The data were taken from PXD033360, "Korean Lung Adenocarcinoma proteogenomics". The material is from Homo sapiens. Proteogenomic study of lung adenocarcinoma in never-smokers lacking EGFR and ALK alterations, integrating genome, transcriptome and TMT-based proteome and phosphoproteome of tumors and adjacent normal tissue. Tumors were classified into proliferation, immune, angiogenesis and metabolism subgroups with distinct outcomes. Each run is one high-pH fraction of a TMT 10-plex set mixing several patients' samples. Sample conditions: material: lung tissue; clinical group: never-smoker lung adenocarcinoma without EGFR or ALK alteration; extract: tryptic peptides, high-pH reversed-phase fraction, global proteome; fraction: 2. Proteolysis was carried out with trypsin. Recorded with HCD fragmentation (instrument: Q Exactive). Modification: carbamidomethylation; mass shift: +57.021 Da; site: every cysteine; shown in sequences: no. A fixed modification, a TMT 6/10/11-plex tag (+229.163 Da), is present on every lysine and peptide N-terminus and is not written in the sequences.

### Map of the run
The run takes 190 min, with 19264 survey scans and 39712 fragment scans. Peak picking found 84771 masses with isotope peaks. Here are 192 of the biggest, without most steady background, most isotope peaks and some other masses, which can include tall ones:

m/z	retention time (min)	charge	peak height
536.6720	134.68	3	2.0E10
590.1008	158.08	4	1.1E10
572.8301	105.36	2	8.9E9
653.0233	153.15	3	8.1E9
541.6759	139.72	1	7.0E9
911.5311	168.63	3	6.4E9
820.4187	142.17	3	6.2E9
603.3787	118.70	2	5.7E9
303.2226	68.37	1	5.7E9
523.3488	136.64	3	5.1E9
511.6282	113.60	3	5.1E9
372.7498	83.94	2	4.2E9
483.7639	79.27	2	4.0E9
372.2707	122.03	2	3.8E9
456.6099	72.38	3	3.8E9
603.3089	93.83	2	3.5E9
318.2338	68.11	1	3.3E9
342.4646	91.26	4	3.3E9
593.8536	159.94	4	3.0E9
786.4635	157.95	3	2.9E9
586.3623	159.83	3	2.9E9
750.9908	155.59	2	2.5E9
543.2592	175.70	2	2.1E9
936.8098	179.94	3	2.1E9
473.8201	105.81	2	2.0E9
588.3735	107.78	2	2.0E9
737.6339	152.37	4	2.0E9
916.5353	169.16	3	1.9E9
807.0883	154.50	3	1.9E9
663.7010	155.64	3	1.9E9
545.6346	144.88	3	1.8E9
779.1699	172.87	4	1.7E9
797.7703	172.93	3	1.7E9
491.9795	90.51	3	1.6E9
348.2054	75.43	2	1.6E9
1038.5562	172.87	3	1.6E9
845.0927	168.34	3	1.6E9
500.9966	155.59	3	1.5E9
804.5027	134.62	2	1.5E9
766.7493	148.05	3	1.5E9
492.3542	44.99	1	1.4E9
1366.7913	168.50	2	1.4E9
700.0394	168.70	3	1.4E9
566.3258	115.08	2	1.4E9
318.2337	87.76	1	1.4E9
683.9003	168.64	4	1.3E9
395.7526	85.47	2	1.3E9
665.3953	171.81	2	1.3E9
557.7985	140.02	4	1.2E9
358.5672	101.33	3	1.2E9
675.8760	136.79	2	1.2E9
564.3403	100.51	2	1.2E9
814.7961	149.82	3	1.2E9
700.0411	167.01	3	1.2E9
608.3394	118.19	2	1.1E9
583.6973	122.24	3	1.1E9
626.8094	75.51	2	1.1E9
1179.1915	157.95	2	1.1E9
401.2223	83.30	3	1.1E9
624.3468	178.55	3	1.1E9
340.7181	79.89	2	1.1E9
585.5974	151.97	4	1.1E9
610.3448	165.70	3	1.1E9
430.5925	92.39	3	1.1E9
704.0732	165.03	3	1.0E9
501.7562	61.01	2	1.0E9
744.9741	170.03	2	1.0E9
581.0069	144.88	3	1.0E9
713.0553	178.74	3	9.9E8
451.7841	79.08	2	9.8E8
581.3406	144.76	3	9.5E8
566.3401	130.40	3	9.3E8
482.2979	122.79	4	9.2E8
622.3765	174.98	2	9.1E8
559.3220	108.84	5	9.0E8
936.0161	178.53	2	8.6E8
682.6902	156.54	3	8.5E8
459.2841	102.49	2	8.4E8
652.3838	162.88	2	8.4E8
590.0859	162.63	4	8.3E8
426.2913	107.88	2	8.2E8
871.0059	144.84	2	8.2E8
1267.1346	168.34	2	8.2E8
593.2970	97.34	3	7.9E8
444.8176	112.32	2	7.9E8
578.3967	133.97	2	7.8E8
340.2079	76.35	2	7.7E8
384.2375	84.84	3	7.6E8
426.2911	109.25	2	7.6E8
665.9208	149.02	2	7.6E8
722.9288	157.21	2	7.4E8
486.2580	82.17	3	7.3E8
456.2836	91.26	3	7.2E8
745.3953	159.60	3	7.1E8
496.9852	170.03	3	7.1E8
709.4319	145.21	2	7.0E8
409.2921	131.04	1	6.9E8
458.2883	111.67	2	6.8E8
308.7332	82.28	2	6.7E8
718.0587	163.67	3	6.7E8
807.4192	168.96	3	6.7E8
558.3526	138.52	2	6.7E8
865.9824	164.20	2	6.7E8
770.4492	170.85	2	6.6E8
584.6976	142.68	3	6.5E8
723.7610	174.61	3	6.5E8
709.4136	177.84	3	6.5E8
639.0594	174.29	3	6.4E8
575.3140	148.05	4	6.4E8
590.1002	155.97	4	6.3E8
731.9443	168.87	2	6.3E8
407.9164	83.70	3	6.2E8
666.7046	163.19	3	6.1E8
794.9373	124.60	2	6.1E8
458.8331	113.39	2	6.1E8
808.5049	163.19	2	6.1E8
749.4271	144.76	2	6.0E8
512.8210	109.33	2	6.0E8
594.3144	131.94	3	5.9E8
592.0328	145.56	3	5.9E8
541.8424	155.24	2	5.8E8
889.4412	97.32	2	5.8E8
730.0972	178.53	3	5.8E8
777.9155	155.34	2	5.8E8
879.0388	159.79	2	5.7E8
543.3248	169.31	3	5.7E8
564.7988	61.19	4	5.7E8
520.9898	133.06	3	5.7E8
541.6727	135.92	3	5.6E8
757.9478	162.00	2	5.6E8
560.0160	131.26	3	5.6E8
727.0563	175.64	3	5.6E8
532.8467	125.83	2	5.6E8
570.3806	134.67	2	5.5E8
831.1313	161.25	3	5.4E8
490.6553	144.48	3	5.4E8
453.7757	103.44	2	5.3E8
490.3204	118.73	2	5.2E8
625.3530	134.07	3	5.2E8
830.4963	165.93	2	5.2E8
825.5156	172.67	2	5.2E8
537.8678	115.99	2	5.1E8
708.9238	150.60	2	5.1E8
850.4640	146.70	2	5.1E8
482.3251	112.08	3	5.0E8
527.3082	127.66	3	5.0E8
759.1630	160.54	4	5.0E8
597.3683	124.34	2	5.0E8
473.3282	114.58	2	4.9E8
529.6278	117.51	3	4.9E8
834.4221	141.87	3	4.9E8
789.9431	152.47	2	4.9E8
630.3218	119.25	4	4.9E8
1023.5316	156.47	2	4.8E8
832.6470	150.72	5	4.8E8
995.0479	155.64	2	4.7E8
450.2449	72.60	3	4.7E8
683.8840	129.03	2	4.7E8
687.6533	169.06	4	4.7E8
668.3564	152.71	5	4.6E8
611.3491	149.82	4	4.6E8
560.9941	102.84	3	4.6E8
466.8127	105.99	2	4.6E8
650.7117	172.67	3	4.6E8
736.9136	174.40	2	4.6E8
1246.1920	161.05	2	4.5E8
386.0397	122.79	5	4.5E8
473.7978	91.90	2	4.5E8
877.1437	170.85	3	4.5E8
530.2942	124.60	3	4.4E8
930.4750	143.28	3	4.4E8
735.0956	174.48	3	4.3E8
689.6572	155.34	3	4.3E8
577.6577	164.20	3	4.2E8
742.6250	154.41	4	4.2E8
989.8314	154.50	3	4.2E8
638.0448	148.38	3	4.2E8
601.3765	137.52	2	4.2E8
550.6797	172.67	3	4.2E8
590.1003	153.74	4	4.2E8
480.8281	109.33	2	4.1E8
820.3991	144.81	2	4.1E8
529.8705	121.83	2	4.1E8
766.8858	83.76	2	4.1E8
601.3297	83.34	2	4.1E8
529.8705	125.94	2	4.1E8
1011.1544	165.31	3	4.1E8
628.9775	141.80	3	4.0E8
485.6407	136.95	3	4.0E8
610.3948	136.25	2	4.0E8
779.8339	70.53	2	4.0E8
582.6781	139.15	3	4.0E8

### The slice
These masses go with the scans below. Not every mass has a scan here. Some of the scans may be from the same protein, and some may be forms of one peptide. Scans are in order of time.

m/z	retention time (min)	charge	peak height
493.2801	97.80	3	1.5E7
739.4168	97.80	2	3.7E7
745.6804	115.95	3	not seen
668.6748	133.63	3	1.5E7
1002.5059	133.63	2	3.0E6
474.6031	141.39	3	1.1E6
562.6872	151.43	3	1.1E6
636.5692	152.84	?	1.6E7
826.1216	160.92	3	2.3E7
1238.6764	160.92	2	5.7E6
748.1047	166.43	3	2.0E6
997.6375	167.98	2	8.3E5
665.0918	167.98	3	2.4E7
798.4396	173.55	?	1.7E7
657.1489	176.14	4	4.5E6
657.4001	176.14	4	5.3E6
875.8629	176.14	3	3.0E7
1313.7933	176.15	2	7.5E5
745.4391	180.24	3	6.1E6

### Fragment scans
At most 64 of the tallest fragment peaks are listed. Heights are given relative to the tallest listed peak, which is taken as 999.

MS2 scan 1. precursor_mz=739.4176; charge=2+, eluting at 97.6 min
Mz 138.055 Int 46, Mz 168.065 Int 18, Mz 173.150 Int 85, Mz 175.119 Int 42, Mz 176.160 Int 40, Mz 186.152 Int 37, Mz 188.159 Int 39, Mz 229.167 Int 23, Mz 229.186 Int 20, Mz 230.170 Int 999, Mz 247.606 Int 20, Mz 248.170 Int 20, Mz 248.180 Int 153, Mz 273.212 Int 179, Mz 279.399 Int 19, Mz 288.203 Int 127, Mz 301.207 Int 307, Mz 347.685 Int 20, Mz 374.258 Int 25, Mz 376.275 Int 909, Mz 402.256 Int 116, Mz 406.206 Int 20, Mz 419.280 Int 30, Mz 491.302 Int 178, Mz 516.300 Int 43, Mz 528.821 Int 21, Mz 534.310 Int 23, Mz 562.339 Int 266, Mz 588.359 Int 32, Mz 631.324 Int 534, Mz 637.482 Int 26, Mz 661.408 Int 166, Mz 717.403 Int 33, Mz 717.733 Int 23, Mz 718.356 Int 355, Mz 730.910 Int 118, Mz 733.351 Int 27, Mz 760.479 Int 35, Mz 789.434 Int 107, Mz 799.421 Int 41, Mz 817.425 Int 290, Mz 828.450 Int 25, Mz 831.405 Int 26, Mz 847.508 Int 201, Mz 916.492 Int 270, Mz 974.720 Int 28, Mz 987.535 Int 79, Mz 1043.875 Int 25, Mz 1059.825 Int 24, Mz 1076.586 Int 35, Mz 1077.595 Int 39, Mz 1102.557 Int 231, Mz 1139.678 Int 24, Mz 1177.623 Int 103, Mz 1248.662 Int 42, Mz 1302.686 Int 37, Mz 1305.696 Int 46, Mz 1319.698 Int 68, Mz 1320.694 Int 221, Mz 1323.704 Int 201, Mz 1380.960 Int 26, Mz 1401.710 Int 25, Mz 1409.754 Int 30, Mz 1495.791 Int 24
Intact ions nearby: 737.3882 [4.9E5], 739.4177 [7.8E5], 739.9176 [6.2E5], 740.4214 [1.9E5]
What each peak is: 376.28 [y1+ +K]; 491.30 [y2+ +D]; 562.34 [y3+ +A]; 661.41 [y4+ +V]; 760.48 [y5+ +V]; 847.51 [y6+ +S]; 1076.59 [y8+ +ND]; 1177.62 [y9+ +T]; 301.21 [b1+ +A]; 402.26 [b2+ +T]; 516.30 [b3+ +N]; 631.32 [b4+ +D]; 718.36 [b5+ +S]; 817.43 [b6+ +V]; 916.49 [b7+ +V]; 987.54 [b8+ +A]; 1102.56 [b9+ +D]; 799.42 [b6-H2O+]; 273.21 [a1+]; 374.26 [a2+]; 789.43 [a6+]; 230.17 [intact tag]; 1077.60 [y8+ isotope]
Match: ATNDSVVADK
Probability correct: 99%

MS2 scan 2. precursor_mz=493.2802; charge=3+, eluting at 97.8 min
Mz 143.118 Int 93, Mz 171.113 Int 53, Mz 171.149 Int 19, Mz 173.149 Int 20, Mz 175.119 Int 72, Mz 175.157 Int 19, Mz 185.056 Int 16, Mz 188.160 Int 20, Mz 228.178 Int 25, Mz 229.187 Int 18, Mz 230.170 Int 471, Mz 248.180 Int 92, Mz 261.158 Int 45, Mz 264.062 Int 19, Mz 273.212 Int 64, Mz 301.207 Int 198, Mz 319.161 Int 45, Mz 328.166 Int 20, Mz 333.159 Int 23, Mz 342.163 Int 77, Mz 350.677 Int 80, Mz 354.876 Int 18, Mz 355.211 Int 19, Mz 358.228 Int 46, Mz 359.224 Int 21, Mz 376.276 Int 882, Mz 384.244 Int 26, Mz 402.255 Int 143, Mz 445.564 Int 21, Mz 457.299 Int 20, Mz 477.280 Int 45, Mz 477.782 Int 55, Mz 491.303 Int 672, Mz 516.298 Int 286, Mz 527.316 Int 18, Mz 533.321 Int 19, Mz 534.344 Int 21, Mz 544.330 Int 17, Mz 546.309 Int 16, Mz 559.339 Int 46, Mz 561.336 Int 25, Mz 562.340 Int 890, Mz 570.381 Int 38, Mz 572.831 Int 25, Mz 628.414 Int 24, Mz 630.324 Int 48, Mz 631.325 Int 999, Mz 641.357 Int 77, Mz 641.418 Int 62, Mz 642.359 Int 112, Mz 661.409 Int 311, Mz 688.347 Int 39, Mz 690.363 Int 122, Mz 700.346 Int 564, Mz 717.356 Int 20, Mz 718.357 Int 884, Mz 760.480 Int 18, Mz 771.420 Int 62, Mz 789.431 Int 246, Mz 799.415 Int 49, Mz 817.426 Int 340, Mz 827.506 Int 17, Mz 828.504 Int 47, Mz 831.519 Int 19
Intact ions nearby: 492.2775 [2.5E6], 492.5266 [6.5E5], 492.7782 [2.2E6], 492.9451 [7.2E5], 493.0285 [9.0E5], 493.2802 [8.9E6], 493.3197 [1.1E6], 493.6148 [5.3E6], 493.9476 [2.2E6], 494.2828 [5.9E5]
The same neutral mass as scan 1, in a different charge state and at about the same time. The peaks in common include that scan's b4+, b5+, b6+, y1+, y2+, y3+, y4+ and y5+.
What each peak is: 376.28 [y1+ +K]; 491.30 [y2+ +D]; 562.34 [y3+ +A]; 661.41 [y4+ +V]; 760.48 [y5+ +V]; 301.21 [b1+ +A]; 402.26 [b2+ +T]; 516.30 [b3+ +N]; 631.33 [b4+ +D]; 718.36 [b5+ +S]; 817.43 [b6+ +V]; 544.33 [y3-H2O+]; 384.24 [b2-H2O+]; 700.35 [b5-H2O+]; 799.42 [b6-H2O+]; 273.21 [a1+]; 690.36 [a5+]; 789.43 [a6+]; 143.12 [internal-VA-CO]; 171.11 [internal-VA]; 230.17 [intact tag]
Match: ATNDSVVADK
Probability correct: 99%

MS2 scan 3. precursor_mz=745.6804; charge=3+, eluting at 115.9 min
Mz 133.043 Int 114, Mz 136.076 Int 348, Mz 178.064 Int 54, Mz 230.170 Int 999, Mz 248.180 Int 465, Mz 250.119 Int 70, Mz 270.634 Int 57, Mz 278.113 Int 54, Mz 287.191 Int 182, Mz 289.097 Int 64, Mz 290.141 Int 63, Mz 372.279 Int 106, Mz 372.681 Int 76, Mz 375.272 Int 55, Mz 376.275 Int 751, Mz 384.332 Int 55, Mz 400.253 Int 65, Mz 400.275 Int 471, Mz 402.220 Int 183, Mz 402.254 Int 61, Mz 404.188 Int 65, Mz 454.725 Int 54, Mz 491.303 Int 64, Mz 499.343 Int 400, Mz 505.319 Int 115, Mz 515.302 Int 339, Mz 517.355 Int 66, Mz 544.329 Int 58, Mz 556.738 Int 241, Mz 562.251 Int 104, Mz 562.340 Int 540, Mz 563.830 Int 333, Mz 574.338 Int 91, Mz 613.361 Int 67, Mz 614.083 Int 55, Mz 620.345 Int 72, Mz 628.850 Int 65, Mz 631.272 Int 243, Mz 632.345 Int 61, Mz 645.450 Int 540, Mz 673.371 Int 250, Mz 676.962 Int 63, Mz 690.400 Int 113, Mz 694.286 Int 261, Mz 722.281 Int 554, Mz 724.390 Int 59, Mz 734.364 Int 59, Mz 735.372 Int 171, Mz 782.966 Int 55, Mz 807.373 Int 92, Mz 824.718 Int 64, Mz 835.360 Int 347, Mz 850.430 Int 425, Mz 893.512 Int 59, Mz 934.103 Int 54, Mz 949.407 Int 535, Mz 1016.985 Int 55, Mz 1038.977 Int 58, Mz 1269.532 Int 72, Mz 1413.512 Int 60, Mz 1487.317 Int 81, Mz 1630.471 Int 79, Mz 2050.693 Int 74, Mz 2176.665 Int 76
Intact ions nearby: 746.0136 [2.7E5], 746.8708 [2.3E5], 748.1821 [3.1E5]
What each peak is: 376.28 [y1+ +K]; 505.32 [y2+ +E]; 562.34 [y3+ +G]; 690.40 [y4+ +Q]; 850.43 [y5+ +C]; 287.19 [b1+ +G]; 402.22 [b2+ +D]; 562.25 [b3+ +C]; 722.28 [b4+ +C]; 835.36 [b5+ +I]; 949.41 [b6+ +N]; 544.33 [y3-H2O+]; 673.37 [y4-NH3+]; 694.29 [a4+]; 807.37 [a5+]; 133.04 [imm(C(cam))]; 136.08 [imm(Y)]; 230.17 [intact tag]
Match: GDCCINYSSVCQGEK
Probability correct: 99%

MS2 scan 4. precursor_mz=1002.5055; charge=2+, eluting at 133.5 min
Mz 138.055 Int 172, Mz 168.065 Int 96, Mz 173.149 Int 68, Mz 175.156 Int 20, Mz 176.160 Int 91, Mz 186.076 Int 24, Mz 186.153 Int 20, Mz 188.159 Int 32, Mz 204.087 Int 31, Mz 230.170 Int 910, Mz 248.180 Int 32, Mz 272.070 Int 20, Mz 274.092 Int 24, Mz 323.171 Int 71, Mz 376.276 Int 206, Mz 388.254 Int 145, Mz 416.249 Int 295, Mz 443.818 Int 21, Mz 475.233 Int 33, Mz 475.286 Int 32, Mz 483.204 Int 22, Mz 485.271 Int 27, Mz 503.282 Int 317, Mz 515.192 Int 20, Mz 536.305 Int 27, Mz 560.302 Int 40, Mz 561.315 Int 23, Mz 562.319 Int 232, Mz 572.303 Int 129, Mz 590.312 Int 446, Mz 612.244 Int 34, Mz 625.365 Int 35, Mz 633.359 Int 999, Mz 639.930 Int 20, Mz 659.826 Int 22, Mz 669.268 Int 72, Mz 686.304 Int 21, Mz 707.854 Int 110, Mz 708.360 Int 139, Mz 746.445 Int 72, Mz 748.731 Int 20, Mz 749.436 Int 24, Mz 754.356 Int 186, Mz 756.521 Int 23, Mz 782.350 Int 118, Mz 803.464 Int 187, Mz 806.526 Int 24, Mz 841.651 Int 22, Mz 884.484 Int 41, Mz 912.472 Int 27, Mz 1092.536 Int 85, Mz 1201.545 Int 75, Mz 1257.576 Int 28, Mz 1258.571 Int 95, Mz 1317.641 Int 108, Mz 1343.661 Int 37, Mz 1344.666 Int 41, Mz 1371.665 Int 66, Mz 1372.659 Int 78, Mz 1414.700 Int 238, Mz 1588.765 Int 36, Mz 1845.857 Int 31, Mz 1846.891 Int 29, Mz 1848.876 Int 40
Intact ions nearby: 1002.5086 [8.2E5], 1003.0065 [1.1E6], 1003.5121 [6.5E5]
What each peak is: 376.28 [y1+ +K]; 536.31 [y2+ +C]; 633.36 [y3+ +P]; 746.45 [y4+ +L]; 803.46 [y5+ +G]; 1092.54 [y7+ +CE]; 1317.64 [y9+ +PQ]; 1414.70 [y10+ +P]; 707.85 [y10++]; 1588.77 [y12+ +SS]; 416.25 [b1+ +W]; 503.28 [b2+ +S]; 590.31 [b3+ +S]; 912.47 [b6+ +PPQ]; 1201.55 [b8+ +CE]; 1258.57 [b9+ +G]; 1371.67 [b10+ +L]; 485.27 [b2-H2O+]; 572.30 [b3-H2O+]; 388.25 [a1+]; 475.29 [a2+]; 562.32 [a3+]; 884.48 [a6+]; 1343.66 [a10+]; 323.17 [internal-PPQ]; 483.20 [internal-PPQC]; 515.19 [internal-PQCE]; 612.24 [internal-PPQCE]; 669.27 [internal-PPQCEG]; 230.17 [intact tag]; 708.36 [y10++ isotope]; 1344.67 [a10+ isotope]; 1372.66 [b10+ isotope]
Match: WSSPPQCEGLPCK
Probability correct: 99%

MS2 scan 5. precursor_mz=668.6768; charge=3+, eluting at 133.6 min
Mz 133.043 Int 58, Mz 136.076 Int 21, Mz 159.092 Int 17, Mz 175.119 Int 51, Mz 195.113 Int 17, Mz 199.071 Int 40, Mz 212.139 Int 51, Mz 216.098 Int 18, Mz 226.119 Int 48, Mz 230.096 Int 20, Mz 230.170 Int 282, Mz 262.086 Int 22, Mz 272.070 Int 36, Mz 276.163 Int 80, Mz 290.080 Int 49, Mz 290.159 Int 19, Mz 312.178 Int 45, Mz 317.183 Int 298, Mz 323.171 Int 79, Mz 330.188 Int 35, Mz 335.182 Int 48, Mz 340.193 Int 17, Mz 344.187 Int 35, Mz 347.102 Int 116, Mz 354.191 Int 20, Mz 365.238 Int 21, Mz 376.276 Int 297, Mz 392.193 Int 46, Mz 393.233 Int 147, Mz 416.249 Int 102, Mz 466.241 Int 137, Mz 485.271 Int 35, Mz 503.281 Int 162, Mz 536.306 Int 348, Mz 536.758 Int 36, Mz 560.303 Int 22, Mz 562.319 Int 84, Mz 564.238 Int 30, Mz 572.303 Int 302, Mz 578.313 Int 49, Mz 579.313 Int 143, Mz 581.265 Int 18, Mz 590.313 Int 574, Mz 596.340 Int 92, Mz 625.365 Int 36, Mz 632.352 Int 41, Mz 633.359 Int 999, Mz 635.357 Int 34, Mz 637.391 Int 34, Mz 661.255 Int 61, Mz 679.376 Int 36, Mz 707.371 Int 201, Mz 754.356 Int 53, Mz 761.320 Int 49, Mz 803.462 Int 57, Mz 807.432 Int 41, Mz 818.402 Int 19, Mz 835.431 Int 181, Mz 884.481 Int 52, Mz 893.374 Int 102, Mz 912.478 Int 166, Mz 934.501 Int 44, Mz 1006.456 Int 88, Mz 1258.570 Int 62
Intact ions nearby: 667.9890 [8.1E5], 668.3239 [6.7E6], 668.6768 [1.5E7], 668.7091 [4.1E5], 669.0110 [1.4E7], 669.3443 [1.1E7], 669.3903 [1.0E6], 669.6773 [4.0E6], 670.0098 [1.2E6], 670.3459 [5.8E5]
The same neutral mass as scan 4, at another charge and at about the same time. Shared peaks include that scan's b2+, b3+, b6+, b9+, y1+, y2+, y3+ and y5+.
What each peak is: 376.28 [y1+ +K]; 536.31 [y2+ +C]; 633.36 [y3+ +P]; 317.18 [y3++]; 803.46 [y5+ +GL]; 416.25 [b1+ +W]; 503.28 [b2+ +S]; 590.31 [b3+ +S]; 912.48 [b6+ +PPQ]; 1258.57 [b9+ +CEG]; 485.27 [b2-H2O+]; 572.30 [b3-H2O+]; 562.32 [a3+]; 884.48 [a6+]; 195.11 [internal-PP]; 226.12 [internal-PQ]; 262.09 [internal-CE-CO]; 272.07 [internal-CE-H2O]; 290.08 [internal-CE]; 323.17 [internal-PPQ]; 347.10 [internal-CEG]; 133.04 [imm(C(cam))]; 159.09 [imm(W)]; 230.17 [intact tag]
Match: WSSPPQCEGLPCK
Probability correct: 99%

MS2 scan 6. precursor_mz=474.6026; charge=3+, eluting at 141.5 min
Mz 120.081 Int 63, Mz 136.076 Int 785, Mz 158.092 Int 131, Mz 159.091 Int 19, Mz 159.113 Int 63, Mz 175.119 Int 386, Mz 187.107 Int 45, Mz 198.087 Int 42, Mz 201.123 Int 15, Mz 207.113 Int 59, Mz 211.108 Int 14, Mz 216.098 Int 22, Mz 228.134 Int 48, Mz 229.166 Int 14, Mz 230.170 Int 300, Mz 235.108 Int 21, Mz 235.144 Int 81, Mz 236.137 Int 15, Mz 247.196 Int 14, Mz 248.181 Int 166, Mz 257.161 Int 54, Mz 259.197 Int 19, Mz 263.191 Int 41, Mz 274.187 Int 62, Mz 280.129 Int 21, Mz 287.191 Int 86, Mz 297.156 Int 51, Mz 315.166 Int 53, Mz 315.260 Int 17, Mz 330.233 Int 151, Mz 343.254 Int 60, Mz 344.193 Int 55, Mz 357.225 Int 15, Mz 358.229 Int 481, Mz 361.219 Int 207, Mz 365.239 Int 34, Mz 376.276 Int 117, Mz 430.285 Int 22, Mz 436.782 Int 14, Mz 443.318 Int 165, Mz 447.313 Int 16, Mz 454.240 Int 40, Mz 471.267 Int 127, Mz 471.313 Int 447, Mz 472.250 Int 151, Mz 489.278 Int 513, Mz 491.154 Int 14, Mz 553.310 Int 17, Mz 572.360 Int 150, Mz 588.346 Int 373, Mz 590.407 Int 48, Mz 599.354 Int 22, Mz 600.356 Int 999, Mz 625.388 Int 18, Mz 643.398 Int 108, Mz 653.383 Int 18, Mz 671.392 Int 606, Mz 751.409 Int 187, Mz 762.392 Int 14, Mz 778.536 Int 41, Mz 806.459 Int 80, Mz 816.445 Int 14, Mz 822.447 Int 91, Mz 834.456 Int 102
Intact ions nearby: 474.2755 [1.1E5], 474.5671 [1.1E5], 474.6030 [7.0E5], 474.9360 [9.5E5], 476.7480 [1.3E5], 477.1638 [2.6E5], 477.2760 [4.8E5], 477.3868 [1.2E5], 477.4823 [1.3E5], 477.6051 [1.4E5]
What each peak is: 175.12 [y1+ +R]; 274.19 [y2+ +V]; 361.22 [y3+ +S]; 489.28 [y4+ +Q]; 588.35 [y5+ +V]; 751.41 [y6+ +Y]; 822.45 [y7+ +A]; 287.19 [b1+ +G]; 358.23 [b2+ +A]; 471.31 [b3+ +L]; 600.36 [b4+ +E]; 671.39 [b5+ +A]; 834.46 [b6+ +Y]; 158.09 [y1-NH3+]; 257.16 [y2-NH3+]; 344.19 [y3-NH3+]; 471.27 [y4-H2O+]; 472.25 [y4-NH3+]; 236.14 [y4-H2O++]; 653.38 [b5-H2O+]; 816.45 [b6-H2O+]; 259.20 [a1+]; 330.23 [a2+]; 443.32 [a3+]; 572.36 [a4+]; 643.40 [a5+]; 806.46 [a6+]; 159.11 [internal-SV-CO]; 187.11 [internal-SV]; 198.09 [internal-QS-H2O]; 207.11 [internal-AY-CO]; 216.10 [internal-QS]; 228.13 [internal-VQ]; 235.11 [internal-AY]; 297.16 [internal-VQS-H2O]; 315.17 [internal-VQS]; 136.08 [imm(Y)]; 230.17 [intact tag]
Match: GALEAYVQSVR
Probability correct: 99%

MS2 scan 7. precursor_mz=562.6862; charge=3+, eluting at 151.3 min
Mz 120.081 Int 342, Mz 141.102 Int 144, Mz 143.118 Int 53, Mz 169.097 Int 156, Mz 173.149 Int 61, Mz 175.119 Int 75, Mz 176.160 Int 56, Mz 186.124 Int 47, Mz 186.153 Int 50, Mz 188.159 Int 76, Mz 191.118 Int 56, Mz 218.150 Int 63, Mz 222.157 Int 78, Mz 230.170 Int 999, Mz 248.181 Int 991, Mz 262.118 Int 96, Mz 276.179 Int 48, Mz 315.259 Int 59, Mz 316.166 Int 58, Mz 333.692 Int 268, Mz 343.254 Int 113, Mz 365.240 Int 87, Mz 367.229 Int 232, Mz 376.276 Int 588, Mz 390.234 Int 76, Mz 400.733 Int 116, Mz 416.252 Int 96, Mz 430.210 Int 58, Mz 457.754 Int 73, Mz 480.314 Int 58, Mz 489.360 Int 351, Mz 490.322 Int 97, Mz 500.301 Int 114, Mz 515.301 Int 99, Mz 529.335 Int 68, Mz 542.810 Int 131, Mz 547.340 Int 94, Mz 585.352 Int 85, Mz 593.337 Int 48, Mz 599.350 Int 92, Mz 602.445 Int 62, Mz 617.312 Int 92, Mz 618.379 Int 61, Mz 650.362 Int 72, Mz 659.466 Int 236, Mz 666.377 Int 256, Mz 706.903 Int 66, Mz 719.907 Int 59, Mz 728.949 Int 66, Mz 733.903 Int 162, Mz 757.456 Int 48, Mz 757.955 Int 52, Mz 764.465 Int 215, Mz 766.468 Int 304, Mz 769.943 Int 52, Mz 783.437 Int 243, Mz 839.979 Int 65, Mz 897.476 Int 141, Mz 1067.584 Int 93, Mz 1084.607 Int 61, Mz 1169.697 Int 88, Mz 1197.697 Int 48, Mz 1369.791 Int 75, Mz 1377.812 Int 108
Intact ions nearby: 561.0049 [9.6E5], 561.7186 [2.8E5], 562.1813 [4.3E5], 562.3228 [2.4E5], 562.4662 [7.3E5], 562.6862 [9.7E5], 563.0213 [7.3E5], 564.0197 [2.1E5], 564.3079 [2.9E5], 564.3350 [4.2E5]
What each peak is: 376.28 [y1+ +K]; 489.36 [y2+ +I]; 602.45 [y3+ +I]; 659.47 [y4+ +G]; 416.25 [b1+ +W]; 529.34 [b2+ +L]; 400.73 [b4++ +RD]; 457.75 [b5++ +N]; 1084.61 [b7+ +LG]; 542.81 [b7++]; 1197.70 [b8+ +I]; 599.35 [b8++]; 783.44 [b4-NH3+]; 897.48 [b5-NH3+]; 1067.58 [b7-NH3+]; 1169.70 [a8+]; 230.17 [intact tag]
Match: WLRDNLGIIK
Probability correct: 99%

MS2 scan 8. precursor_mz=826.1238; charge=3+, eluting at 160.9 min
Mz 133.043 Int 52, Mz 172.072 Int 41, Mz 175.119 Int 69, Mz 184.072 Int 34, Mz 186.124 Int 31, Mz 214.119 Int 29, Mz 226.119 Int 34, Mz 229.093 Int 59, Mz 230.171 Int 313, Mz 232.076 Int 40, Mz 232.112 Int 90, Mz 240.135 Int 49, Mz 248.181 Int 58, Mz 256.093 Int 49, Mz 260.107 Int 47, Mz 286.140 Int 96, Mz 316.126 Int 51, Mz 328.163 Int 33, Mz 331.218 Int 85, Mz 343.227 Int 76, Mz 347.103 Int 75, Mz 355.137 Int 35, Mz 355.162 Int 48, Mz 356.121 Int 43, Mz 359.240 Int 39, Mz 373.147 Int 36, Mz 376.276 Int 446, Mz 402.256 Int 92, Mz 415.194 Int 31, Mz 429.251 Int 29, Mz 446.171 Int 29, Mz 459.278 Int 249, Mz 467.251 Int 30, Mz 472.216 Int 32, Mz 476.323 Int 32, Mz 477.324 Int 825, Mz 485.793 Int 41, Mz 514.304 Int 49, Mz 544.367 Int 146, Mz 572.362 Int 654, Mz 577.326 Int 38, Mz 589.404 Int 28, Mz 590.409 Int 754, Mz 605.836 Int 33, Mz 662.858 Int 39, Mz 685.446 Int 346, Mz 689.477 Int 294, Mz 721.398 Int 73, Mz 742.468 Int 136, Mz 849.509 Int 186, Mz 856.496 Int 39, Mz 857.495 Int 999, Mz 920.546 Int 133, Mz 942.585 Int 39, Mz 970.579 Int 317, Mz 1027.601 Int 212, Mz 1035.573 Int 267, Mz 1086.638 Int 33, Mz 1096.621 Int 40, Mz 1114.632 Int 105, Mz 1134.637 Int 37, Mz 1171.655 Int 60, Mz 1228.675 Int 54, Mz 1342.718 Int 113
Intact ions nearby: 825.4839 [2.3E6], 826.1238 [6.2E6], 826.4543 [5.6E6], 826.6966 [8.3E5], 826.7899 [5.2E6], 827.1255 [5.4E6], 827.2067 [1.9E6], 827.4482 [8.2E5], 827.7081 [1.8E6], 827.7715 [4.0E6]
What each peak is: 376.28 [y1+ +K]; 477.32 [y2+ +T]; 590.41 [y3+ +I]; 689.48 [y4+ +V]; 849.51 [y5+ +C]; 920.55 [y6+ +A]; 1035.57 [y7+ +D]; 1134.64 [y8+ +V]; 331.22 [b1+ +T]; 402.26 [b2+ +A]; 459.28 [b3+ +G]; 572.36 [b4+ +I]; 685.45 [b5+ +L]; 742.47 [b6+ +G]; 857.50 [b7+ +D]; 970.58 [b8+ +L]; 1027.60 [b9+ +G]; 1114.63 [b10+ +S]; 1171.66 [b11+ +G]; 1228.68 [b12+ +G]; 1342.72 [b13+ +N]; 1096.62 [b10-H2O+]; 544.37 [a4+]; 942.59 [a8+]; 1086.64 [a10+]; 172.07 [internal-GN]; 186.12 [internal-NV-CO]; 214.12 [internal-NV]; 229.09 [internal-GGN]; 232.08 [internal-AC]; 232.11 [internal-CV-CO]; 260.11 [internal-CV]; 286.14 [internal-LGD]; 316.13 [internal-SGGN]; 328.16 [internal-GGNV]; 347.10 [internal-DAC]; 446.17 [internal-VDAC]; 133.04 [imm(C(cam))]; 230.17 [intact tag]
Match: TAGILGDLGSGGNVDACVITK
Probability correct: 99%

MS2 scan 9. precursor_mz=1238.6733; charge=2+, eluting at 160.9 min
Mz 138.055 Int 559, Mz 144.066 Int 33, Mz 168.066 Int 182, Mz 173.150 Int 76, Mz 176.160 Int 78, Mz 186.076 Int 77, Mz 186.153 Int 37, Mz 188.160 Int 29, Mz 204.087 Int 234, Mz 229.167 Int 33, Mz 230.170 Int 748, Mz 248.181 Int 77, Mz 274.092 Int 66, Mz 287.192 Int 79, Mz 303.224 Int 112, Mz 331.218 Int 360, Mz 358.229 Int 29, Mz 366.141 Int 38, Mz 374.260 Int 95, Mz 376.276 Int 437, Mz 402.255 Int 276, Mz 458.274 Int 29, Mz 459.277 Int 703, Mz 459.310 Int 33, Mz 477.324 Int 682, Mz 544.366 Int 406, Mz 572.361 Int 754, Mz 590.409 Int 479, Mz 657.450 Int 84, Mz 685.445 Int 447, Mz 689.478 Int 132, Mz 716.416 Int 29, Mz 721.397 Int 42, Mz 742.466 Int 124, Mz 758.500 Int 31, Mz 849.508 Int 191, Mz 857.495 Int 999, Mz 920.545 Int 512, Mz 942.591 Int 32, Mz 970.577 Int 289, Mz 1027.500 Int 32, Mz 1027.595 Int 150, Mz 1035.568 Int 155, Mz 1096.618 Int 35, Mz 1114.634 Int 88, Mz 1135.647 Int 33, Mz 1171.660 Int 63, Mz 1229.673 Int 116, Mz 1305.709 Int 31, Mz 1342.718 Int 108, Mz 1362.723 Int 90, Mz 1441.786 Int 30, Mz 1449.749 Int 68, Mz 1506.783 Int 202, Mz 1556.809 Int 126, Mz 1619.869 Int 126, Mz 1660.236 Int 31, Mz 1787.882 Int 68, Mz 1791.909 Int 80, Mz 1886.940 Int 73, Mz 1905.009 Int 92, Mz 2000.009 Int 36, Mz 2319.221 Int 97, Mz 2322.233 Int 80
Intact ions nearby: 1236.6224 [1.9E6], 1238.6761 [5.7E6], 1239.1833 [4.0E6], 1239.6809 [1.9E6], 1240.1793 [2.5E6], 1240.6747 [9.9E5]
Same neutral mass as scan 8, at another charge and at about the same time. Recurring here: scan 8's b13+, y1+, y2+, y3+, y4+, y5+, y6+ and y7+.
What each peak is: 376.28 [y1+ +K]; 477.32 [y2+ +T]; 590.41 [y3+ +I]; 689.48 [y4+ +V]; 849.51 [y5+ +C]; 920.55 [y6+ +A]; 1035.57 [y7+ +D]; 1305.71 [y10+ +GNV]; 1362.72 [y11+ +G]; 1449.75 [y12+ +S]; 1506.78 [y13+ +G]; 1619.87 [y14+ +L]; 1791.91 [y16+ +GD]; 1905.01 [y17+ +L]; 331.22 [b1+ +T]; 402.26 [b2+ +A]; 459.28 [b3+ +G]; 572.36 [b4+ +I]; 685.45 [b5+ +L]; 742.47 [b6+ +G]; 857.50 [b7+ +D]; 970.58 [b8+ +L]; 1027.60 [b9+ +G]; 1114.63 [b10+ +S]; 1171.66 [b11+ +G]; 1342.72 [b13+ +GN]; 1441.79 [b14+ +V]; 1556.81 [b15+ +D]; 1787.88 [b17+ +AC]; 1886.94 [b18+ +V]; 459.31 [y2-H2O+]; 1096.62 [b10-H2O+]; 303.22 [a1+]; 374.26 [a2+]; 544.37 [a4+]; 657.45 [a5+]; 1229.67 [precursor-H2O++]; 230.17 [intact tag]
Match: TAGILGDLGSGGNVDACVITK
Probability correct: 99%

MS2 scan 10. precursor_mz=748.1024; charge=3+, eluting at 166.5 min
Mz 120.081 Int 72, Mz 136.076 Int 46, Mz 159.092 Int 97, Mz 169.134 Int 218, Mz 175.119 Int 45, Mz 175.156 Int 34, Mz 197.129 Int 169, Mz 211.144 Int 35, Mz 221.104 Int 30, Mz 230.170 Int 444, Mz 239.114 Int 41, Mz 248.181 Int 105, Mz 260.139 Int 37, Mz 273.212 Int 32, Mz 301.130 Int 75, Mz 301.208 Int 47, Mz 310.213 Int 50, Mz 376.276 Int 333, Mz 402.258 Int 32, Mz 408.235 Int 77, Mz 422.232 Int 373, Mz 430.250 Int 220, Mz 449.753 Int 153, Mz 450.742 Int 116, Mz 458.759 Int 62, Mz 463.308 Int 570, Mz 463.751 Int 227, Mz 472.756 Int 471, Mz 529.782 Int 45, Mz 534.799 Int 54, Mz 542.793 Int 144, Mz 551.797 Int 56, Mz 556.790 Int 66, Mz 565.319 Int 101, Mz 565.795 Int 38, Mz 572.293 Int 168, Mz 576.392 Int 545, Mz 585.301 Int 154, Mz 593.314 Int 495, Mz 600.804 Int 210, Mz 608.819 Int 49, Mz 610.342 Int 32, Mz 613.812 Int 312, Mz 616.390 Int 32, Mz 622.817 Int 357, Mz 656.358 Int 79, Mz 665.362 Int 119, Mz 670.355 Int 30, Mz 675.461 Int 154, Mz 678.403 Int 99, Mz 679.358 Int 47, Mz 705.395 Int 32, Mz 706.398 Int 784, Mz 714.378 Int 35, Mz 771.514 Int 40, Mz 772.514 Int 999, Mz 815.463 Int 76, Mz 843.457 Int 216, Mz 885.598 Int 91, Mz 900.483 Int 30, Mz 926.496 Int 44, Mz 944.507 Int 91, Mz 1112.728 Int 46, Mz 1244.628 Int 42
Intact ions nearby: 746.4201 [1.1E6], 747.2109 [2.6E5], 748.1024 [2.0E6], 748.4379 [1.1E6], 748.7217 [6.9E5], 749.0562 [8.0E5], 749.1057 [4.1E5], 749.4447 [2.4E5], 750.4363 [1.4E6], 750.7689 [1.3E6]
What each peak is: 376.28 [y1+ +K]; 463.31 [y2+ +S]; 576.39 [y3+ +I]; 675.46 [y4+ +V]; 772.51 [y5+ +P]; 885.60 [y6+ +L]; 1112.73 [y9+ +GGL]; 301.21 [b1+ +A]; 430.25 [b2+ +E]; 593.31 [b3+ +Y]; 706.40 [b4+ +L]; 843.46 [b5+ +H]; 422.23 [b5++]; 944.51 [b6+ +T]; 472.76 [b6++]; 565.80 [b7++ +W]; 1244.63 [b9+ +GG]; 622.82 [b9++]; 679.36 [b10++ +L]; 926.50 [b6-H2O+]; 463.75 [b6-H2O++]; 556.79 [b7-H2O++]; 585.30 [b8-H2O++]; 613.81 [b9-H2O++]; 670.36 [b10-H2O++]; 273.21 [a1+]; 402.26 [a2+]; 565.32 [a3+]; 678.40 [a4+]; 815.46 [a5+]; 169.13 [internal-PV-CO]; 197.13 [internal-PV]; 211.14 [internal-LP]; 221.10 [internal-HT-H2O]; 239.11 [internal-HT]; 301.13 [internal-WGG]; 310.21 [internal-LPV]; 136.08 [imm(Y)]; 159.09 [imm(W)]; 230.17 [intact tag]
Match: AEYLHTWGGLLPVISK
Probability correct: 99%

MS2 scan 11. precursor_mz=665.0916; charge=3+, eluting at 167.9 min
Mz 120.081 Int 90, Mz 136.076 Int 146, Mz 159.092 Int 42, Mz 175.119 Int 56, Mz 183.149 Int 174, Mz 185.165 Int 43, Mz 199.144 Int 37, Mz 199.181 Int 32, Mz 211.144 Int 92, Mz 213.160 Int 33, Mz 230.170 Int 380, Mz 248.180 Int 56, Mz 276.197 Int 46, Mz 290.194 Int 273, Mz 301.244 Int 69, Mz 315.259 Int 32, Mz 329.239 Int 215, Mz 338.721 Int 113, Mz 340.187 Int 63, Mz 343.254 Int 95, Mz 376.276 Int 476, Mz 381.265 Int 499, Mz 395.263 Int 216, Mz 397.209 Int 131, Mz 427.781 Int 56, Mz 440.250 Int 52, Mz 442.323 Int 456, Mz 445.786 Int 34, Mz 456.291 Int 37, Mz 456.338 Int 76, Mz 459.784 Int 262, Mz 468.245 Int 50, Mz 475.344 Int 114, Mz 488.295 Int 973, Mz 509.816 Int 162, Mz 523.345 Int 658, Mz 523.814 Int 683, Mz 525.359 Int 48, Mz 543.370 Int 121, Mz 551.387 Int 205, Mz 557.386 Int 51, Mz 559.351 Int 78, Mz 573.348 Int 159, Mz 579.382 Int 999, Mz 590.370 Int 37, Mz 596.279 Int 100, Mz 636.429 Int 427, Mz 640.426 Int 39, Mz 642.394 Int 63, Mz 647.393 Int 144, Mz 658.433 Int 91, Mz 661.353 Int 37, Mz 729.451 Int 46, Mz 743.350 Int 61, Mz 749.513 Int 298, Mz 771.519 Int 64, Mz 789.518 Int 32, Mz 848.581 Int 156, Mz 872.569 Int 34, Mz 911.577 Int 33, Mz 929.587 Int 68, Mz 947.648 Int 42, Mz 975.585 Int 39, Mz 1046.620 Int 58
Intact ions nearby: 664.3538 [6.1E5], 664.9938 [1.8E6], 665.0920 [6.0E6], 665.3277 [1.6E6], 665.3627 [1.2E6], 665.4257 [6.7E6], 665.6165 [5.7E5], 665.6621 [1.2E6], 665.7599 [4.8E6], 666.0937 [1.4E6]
What each peak is: 376.28 [y1+ +K]; 523.35 [y2+ +F]; 636.43 [y3+ +I]; 749.51 [y4+ +I]; 848.58 [y5+ +V]; 947.65 [y6+ +V]; 329.24 [b1+ +V]; 442.32 [b2+ +L]; 579.38 [b3+ +H]; 290.19 [b3++]; 338.72 [b4++ +P]; 789.52 [b5+ +L]; 395.26 [b5++]; 459.78 [b6++ +E]; 975.59 [b7+ +G]; 488.30 [b7++]; 1046.62 [b8+ +A]; 523.81 [b8++]; 573.35 [b9++ +V]; 301.24 [a1+]; 551.39 [a3+]; 183.15 [internal-PL-CO]; 185.17 [internal-VI-CO]; 199.14 [internal-VV]; 211.14 [internal-PL]; 213.16 [internal-VI]; 340.19 [internal-PLE]; 397.21 [internal-PLEG]; 468.25 [internal-PLEGA]; 120.08 [imm(F)]; 230.17 [intact tag]
Match: VLHPLEGAVVIIFK
Probability correct: 99%
Looks chimeric with: LISWYDNEFGYSNR [z=3] - 175.12 [y1+]; 456.34 [b2+]; 543.37 [b3+]; 596.28 [y5+]; 729.45 [b4+]; 743.35 [y6+]

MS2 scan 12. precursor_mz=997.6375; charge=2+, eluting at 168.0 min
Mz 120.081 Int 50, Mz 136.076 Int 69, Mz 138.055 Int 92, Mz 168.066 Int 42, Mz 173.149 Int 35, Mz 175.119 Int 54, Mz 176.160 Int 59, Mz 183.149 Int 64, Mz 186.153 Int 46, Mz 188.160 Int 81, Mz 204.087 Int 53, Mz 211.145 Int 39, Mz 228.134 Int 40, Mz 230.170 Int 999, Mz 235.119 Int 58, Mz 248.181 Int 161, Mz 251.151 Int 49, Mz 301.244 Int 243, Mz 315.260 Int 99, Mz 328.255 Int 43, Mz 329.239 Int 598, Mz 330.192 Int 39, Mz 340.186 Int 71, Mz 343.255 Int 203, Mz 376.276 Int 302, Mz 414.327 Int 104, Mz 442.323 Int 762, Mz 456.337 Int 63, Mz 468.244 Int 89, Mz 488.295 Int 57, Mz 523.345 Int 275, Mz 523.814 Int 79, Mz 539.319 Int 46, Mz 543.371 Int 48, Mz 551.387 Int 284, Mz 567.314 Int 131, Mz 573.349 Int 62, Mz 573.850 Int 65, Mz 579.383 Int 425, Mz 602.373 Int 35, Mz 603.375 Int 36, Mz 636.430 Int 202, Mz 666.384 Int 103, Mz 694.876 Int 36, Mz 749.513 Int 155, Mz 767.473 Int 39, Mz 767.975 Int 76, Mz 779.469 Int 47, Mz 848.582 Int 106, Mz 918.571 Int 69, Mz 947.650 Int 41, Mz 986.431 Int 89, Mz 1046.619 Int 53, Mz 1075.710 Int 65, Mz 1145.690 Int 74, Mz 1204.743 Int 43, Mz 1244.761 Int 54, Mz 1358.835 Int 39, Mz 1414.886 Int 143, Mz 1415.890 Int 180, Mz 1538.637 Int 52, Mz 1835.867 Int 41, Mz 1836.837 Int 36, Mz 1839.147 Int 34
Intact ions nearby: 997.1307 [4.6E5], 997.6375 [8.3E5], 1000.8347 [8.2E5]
What each peak is: 376.28 [y1+ +K]; 523.35 [y2+ +F]; 636.43 [y3+ +I]; 749.51 [y4+ +I]; 848.58 [y5+ +V]; 947.65 [y6+ +V]; 1075.71 [y8+ +GA]; 1204.74 [y9+ +E]; 1414.89 [y11+ +PL]; 329.24 [b1+ +V]; 442.32 [b2+ +L]; 579.38 [b3+ +H]; 488.30 [b7++]; 1046.62 [b8+ +A]; 523.81 [b8++]; 1145.69 [b9+ +V]; 573.35 [b9++]; 1244.76 [b10+ +V]; 767.47 [y12-H2O++]; 301.24 [a1+]; 414.33 [a2+]; 551.39 [a3+]; 183.15 [internal-PL-CO]; 211.15 [internal-PL]; 228.13 [internal-GAV]; 235.12 [internal-HP]; 251.15 [internal-LH]; 340.19 [internal-PLE]; 468.24 [internal-PLEGA]; 567.31 [internal-PLEGAV]; 120.08 [imm(F)]; 230.17 [intact tag]; 573.85 [b9++ isotope]; 767.98 [y12-H2O++ isotope]; 1415.89 [y11+ isotope]
Match: VLHPLEGAVVIIFK picked at isotope +1
Probability correct: 99%

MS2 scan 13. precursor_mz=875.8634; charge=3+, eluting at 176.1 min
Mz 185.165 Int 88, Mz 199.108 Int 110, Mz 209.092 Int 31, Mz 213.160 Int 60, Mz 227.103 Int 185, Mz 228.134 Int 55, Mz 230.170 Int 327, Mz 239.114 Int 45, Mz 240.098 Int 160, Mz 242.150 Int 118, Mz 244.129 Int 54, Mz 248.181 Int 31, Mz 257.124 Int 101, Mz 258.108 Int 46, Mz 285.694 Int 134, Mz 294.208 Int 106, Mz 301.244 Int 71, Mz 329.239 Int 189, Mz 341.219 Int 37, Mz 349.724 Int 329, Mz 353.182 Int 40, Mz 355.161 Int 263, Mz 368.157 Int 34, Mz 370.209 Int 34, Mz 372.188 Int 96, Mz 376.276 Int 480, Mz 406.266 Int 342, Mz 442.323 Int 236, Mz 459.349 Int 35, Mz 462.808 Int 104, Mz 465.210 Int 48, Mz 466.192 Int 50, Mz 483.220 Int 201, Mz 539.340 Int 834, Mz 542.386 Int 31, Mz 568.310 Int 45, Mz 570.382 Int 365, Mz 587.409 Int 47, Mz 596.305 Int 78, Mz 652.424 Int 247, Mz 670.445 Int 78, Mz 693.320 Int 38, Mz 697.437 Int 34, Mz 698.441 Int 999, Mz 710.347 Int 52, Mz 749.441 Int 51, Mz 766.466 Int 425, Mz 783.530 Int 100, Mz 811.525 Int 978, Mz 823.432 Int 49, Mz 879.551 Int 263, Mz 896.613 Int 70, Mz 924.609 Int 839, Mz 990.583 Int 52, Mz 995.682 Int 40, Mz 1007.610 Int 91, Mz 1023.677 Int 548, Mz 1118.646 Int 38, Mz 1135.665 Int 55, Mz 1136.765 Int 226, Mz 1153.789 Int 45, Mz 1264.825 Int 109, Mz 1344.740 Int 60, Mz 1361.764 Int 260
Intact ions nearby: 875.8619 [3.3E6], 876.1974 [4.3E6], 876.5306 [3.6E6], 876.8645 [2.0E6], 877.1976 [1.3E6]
What each peak is: 376.28 [y1+ +K]; 539.34 [y2+ +Y]; 652.42 [y3+ +I]; 766.47 [y4+ +N]; 879.55 [y5+ +L]; 1007.61 [y6+ +Q]; 1135.67 [y7+ +Q]; 1361.76 [y9+ +PE]; 329.24 [b1+ +V]; 442.32 [b2+ +L]; 570.38 [b3+ +Q]; 698.44 [b4+ +Q]; 811.53 [b5+ +L]; 924.61 [b6+ +L]; 1023.68 [b7+ +V]; 1136.77 [b8+ +L]; 1264.83 [b9+ +Q]; 749.44 [y4-NH3+]; 990.58 [y6-NH3+]; 1118.65 [y7-NH3+]; 1344.74 [y9-NH3+]; 301.24 [a1+]; 542.39 [a3+]; 670.45 [a4+]; 783.53 [a5+]; 896.61 [a6+]; 995.68 [a7+]; 185.17 [internal-LV-CO]; 199.11 [internal-PE-CO]; 209.09 [internal-PE-H2O]; 213.16 [internal-LV]; 227.10 [internal-PE]; 228.13 [internal-LN]; 240.10 [internal-EQ-H2O]; 242.15 [internal-LQ]; 257.12 [internal-QQ]; 258.11 [internal-EQ]; 341.22 [internal-VLQ]; 355.16 [internal-QPE]; 370.21 [internal-LQQ]; 483.22 [internal-QPEQ]; 596.31 [internal-PEQQL]; 710.35 [internal-PEQQLN]; 230.17 [intact tag]
Match: VLQQLLVLQPEQQLNIYK
Probability correct: 99%

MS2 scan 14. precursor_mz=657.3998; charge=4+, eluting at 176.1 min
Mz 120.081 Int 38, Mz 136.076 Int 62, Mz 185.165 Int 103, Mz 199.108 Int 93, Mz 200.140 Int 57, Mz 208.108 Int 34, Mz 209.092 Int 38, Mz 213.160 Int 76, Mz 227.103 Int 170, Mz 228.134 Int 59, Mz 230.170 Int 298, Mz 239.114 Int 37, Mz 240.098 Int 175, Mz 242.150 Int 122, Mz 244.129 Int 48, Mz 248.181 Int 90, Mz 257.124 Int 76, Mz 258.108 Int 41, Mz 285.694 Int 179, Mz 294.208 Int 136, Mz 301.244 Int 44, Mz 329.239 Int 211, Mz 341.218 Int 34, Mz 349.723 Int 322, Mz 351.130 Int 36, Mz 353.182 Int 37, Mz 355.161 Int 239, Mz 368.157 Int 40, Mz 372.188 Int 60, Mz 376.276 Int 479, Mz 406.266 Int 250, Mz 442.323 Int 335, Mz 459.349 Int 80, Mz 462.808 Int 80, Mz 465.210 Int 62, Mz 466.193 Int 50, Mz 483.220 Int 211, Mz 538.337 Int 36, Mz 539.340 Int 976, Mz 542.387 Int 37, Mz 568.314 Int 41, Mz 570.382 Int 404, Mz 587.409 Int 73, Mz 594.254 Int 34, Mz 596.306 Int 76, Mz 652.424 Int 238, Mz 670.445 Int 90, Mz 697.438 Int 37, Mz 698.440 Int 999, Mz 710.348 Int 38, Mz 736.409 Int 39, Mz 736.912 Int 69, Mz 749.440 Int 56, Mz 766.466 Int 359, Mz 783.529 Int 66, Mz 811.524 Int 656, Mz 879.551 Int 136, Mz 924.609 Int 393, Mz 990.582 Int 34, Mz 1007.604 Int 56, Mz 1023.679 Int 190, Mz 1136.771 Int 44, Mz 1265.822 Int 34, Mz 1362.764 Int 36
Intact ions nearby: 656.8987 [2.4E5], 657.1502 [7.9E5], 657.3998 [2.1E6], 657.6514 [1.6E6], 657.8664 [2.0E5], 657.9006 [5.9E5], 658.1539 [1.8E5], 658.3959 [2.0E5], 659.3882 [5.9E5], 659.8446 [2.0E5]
What each peak is: 376.28 [y1+ +K]; 539.34 [y2+ +Y]; 652.42 [y3+ +I]; 766.47 [y4+ +N]; 879.55 [y5+ +L]; 1007.60 [y6+ +Q]; 329.24 [b1+ +V]; 442.32 [b2+ +L]; 570.38 [b3+ +Q]; 698.44 [b4+ +Q]; 811.52 [b5+ +L]; 924.61 [b6+ +L]; 1023.68 [b7+ +V]; 1136.77 [b8+ +L]; 749.44 [y4-NH3+]; 990.58 [y6-NH3+]; 736.41 [y10-H2O++]; 301.24 [a1+]; 542.39 [a3+]; 670.45 [a4+]; 783.53 [a5+]; 185.17 [internal-LV-CO]; 199.11 [internal-PE-CO]; 200.14 [internal-LN-CO]; 209.09 [internal-PE-H2O]; 213.16 [internal-LV]; 227.10 [internal-PE]; 228.13 [internal-LN]; 240.10 [internal-EQ-H2O]; 242.15 [internal-LQ]; 257.12 [internal-QQ]; 258.11 [internal-EQ]; 341.22 [internal-VLQ]; 355.16 [internal-QPE]; 483.22 [internal-QPEQ]; 596.31 [internal-PEQQL]; 710.35 [internal-PEQQLN]; 136.08 [imm(Y)]; 230.17 [intact tag]; 736.91 [y10-H2O++ isotope]
Match: VLQQLLVLQPEQQLNIYK picked at isotope +1
Probability correct: 98%

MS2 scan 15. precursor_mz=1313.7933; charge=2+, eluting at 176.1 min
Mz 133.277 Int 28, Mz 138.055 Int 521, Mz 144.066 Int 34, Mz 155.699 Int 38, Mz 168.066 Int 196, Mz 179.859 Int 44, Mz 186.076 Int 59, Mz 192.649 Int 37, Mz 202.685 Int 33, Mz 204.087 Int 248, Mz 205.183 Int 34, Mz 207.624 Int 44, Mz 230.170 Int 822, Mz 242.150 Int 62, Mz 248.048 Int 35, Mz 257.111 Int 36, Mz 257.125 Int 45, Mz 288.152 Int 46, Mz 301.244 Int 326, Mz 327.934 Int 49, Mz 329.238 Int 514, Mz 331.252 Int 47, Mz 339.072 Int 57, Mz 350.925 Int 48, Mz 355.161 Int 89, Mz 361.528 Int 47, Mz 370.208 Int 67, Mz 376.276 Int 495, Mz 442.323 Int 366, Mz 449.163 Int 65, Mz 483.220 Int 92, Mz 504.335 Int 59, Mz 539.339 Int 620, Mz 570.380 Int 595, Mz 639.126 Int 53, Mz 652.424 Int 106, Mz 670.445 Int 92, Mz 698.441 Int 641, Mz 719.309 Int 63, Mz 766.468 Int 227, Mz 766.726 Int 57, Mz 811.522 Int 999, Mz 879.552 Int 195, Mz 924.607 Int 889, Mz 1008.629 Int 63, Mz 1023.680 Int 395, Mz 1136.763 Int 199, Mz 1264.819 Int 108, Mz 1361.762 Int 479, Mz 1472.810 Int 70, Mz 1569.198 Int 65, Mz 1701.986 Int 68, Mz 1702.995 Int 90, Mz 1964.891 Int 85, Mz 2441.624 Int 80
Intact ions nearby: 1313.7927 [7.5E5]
What each peak is: 376.28 [y1+ +K]; 539.34 [y2+ +Y]; 652.42 [y3+ +I]; 766.47 [y4+ +N]; 879.55 [y5+ +L]; 1361.76 [y9+]; 1701.99 [y12+ +VLQ]; 329.24 [b1+ +V]; 442.32 [b2+ +L]; 570.38 [b3+ +Q]; 698.44 [b4+ +Q]; 811.52 [b5+ +L]; 924.61 [b6+ +L]; 1023.68 [b7+ +V]; 1136.76 [b8+ +L]; 1264.82 [b9+ +Q]; 1472.81 [y10-NH3+]; 301.24 [a1+]; 670.45 [a4+]; 242.15 [internal-LQ]; 257.13 [internal-QQ]; 355.16 [internal-QPE]; 370.21 [internal-LQQ]; 483.22 [internal-QPEQ]; 230.17 [intact tag]; 1703.00 [y12+ isotope]
Match: VLQQLLVLQPEQQLNIYK picked at isotope +1
Probability correct: 99%

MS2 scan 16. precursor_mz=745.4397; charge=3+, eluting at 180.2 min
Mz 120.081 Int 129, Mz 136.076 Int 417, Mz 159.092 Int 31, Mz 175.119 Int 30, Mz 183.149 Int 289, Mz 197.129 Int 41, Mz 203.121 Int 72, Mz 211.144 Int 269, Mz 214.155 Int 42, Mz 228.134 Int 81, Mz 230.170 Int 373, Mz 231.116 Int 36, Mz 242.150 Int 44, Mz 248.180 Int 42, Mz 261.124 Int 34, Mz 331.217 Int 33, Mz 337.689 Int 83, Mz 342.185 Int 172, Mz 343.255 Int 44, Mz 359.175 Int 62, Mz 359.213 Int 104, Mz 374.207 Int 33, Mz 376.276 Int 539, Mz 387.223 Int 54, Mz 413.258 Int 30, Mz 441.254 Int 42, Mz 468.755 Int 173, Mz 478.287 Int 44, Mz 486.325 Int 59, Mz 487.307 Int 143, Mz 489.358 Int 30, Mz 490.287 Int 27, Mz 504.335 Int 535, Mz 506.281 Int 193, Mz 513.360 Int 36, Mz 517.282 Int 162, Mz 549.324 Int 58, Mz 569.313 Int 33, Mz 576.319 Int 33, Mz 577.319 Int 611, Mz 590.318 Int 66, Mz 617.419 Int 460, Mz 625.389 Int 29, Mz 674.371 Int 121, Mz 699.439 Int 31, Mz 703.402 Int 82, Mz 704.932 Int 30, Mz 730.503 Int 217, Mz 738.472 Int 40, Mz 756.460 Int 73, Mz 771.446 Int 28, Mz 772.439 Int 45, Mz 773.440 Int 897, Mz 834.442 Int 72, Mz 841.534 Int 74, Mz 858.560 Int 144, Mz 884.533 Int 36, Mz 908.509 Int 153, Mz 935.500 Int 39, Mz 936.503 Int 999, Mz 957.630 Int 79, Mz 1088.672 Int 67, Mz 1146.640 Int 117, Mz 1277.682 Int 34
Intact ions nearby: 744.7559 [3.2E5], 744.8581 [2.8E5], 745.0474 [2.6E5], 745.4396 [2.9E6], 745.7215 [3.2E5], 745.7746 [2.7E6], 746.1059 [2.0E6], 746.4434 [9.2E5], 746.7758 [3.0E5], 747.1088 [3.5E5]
What each peak is: 376.28 [y1+ +K]; 504.34 [y2+ +Q]; 617.42 [y3+ +L]; 730.50 [y4+ +L]; 858.56 [y5+ +Q]; 957.63 [y6+ +V]; 1088.67 [y7+ +M]; 359.21 [b1+ +E]; 506.28 [b2+ +F]; 577.32 [b3+ +A]; 674.37 [b4+ +P]; 773.44 [b5+ +V]; 936.50 [b6+ +Y]; 1146.64 [b8+ +PI]; 1277.68 [b9+ +M]; 486.33 [y2-H2O+]; 487.31 [y2-NH3+]; 841.53 [y5-NH3+]; 331.22 [a1+]; 478.29 [a2+]; 549.32 [a3+]; 908.51 [a6+]; 183.15 [internal-PI-CO]; 197.13 [internal-PV]; 203.12 [internal-MV-CO]; 211.14 [internal-PI]; 214.16 [internal-QL-CO]; 228.13 [internal-VQ]; 231.12 [internal-MV]; 242.15 [internal-QL]; 261.12 [internal-YP]; 342.19 [internal-PIM]; 359.18 [internal-MVQ]; 374.21 [internal-YPI]; 441.25 [internal-PIMV]; 569.31 [internal-PIMVQ]; 120.08 [imm(F)]; 136.08 [imm(Y)]; 230.17 [intact tag]
Match: EFAPVYPIMVQLLQK
Probability correct: 99%

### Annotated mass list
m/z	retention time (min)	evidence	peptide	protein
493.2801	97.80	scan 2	ATNDSVVADK	PSMB10
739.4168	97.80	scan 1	ATNDSVVADK	PSMB10
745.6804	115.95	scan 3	GDCCINYSSVCQGEK	ENPP1
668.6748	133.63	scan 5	WSSPPQCEGLPCK	CFH
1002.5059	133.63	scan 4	WSSPPQCEGLPCK	CFH
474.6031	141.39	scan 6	GALEAYVQSVR	COG5
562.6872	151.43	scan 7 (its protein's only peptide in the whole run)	WLRDNLGIIK	GK3 (or a close relative) (rests on one peptide)
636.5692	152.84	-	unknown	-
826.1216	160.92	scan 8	TAGILGDLGSGGNVDACVITK	PSMB10
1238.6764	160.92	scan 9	TAGILGDLGSGGNVDACVITK	PSMB10
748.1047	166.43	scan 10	AEYLHTWGGLLPVISK	ENPP1
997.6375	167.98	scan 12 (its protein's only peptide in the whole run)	VLHPLEGAVVIIFK picked at isotope +1	ALCAM (rests on one peptide)
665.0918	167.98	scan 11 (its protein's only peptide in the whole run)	VLHPLEGAVVIIFK	ALCAM (rests on one peptide)
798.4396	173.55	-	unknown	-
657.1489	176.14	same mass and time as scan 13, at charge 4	VLQQLLVLQPEQQLNIYK	CDS1
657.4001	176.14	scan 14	VLQQLLVLQPEQQLNIYK picked at isotope +1	CDS1
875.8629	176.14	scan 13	VLQQLLVLQPEQQLNIYK	CDS1
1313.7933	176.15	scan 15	VLQQLLVLQPEQQLNIYK picked at isotope +1	CDS1
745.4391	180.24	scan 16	EFAPVYPIMVQLLQK	COG5

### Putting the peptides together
- Scans 1, 2, 8 and 9: 2 peptides of Proteasome subunit beta type-10 (PSMB10, P40306). These scans cover residues 59-68 and 199-219 of its 273 residues.
- Scans 3 and 10: 2 peptides of Ectonucleotide pyrophosphatase/phosphodiesterase family member 1 (ENPP1, P22413). These scans cover residues 174-188 and 222-237 of its 925 residues.
- Scans 6 and 16: 2 peptides of Conserved oligomeric Golgi complex subunit 5 (COG5, Q9UP83). These scans cover residues 824-834 and 840-854 of its 860 residues.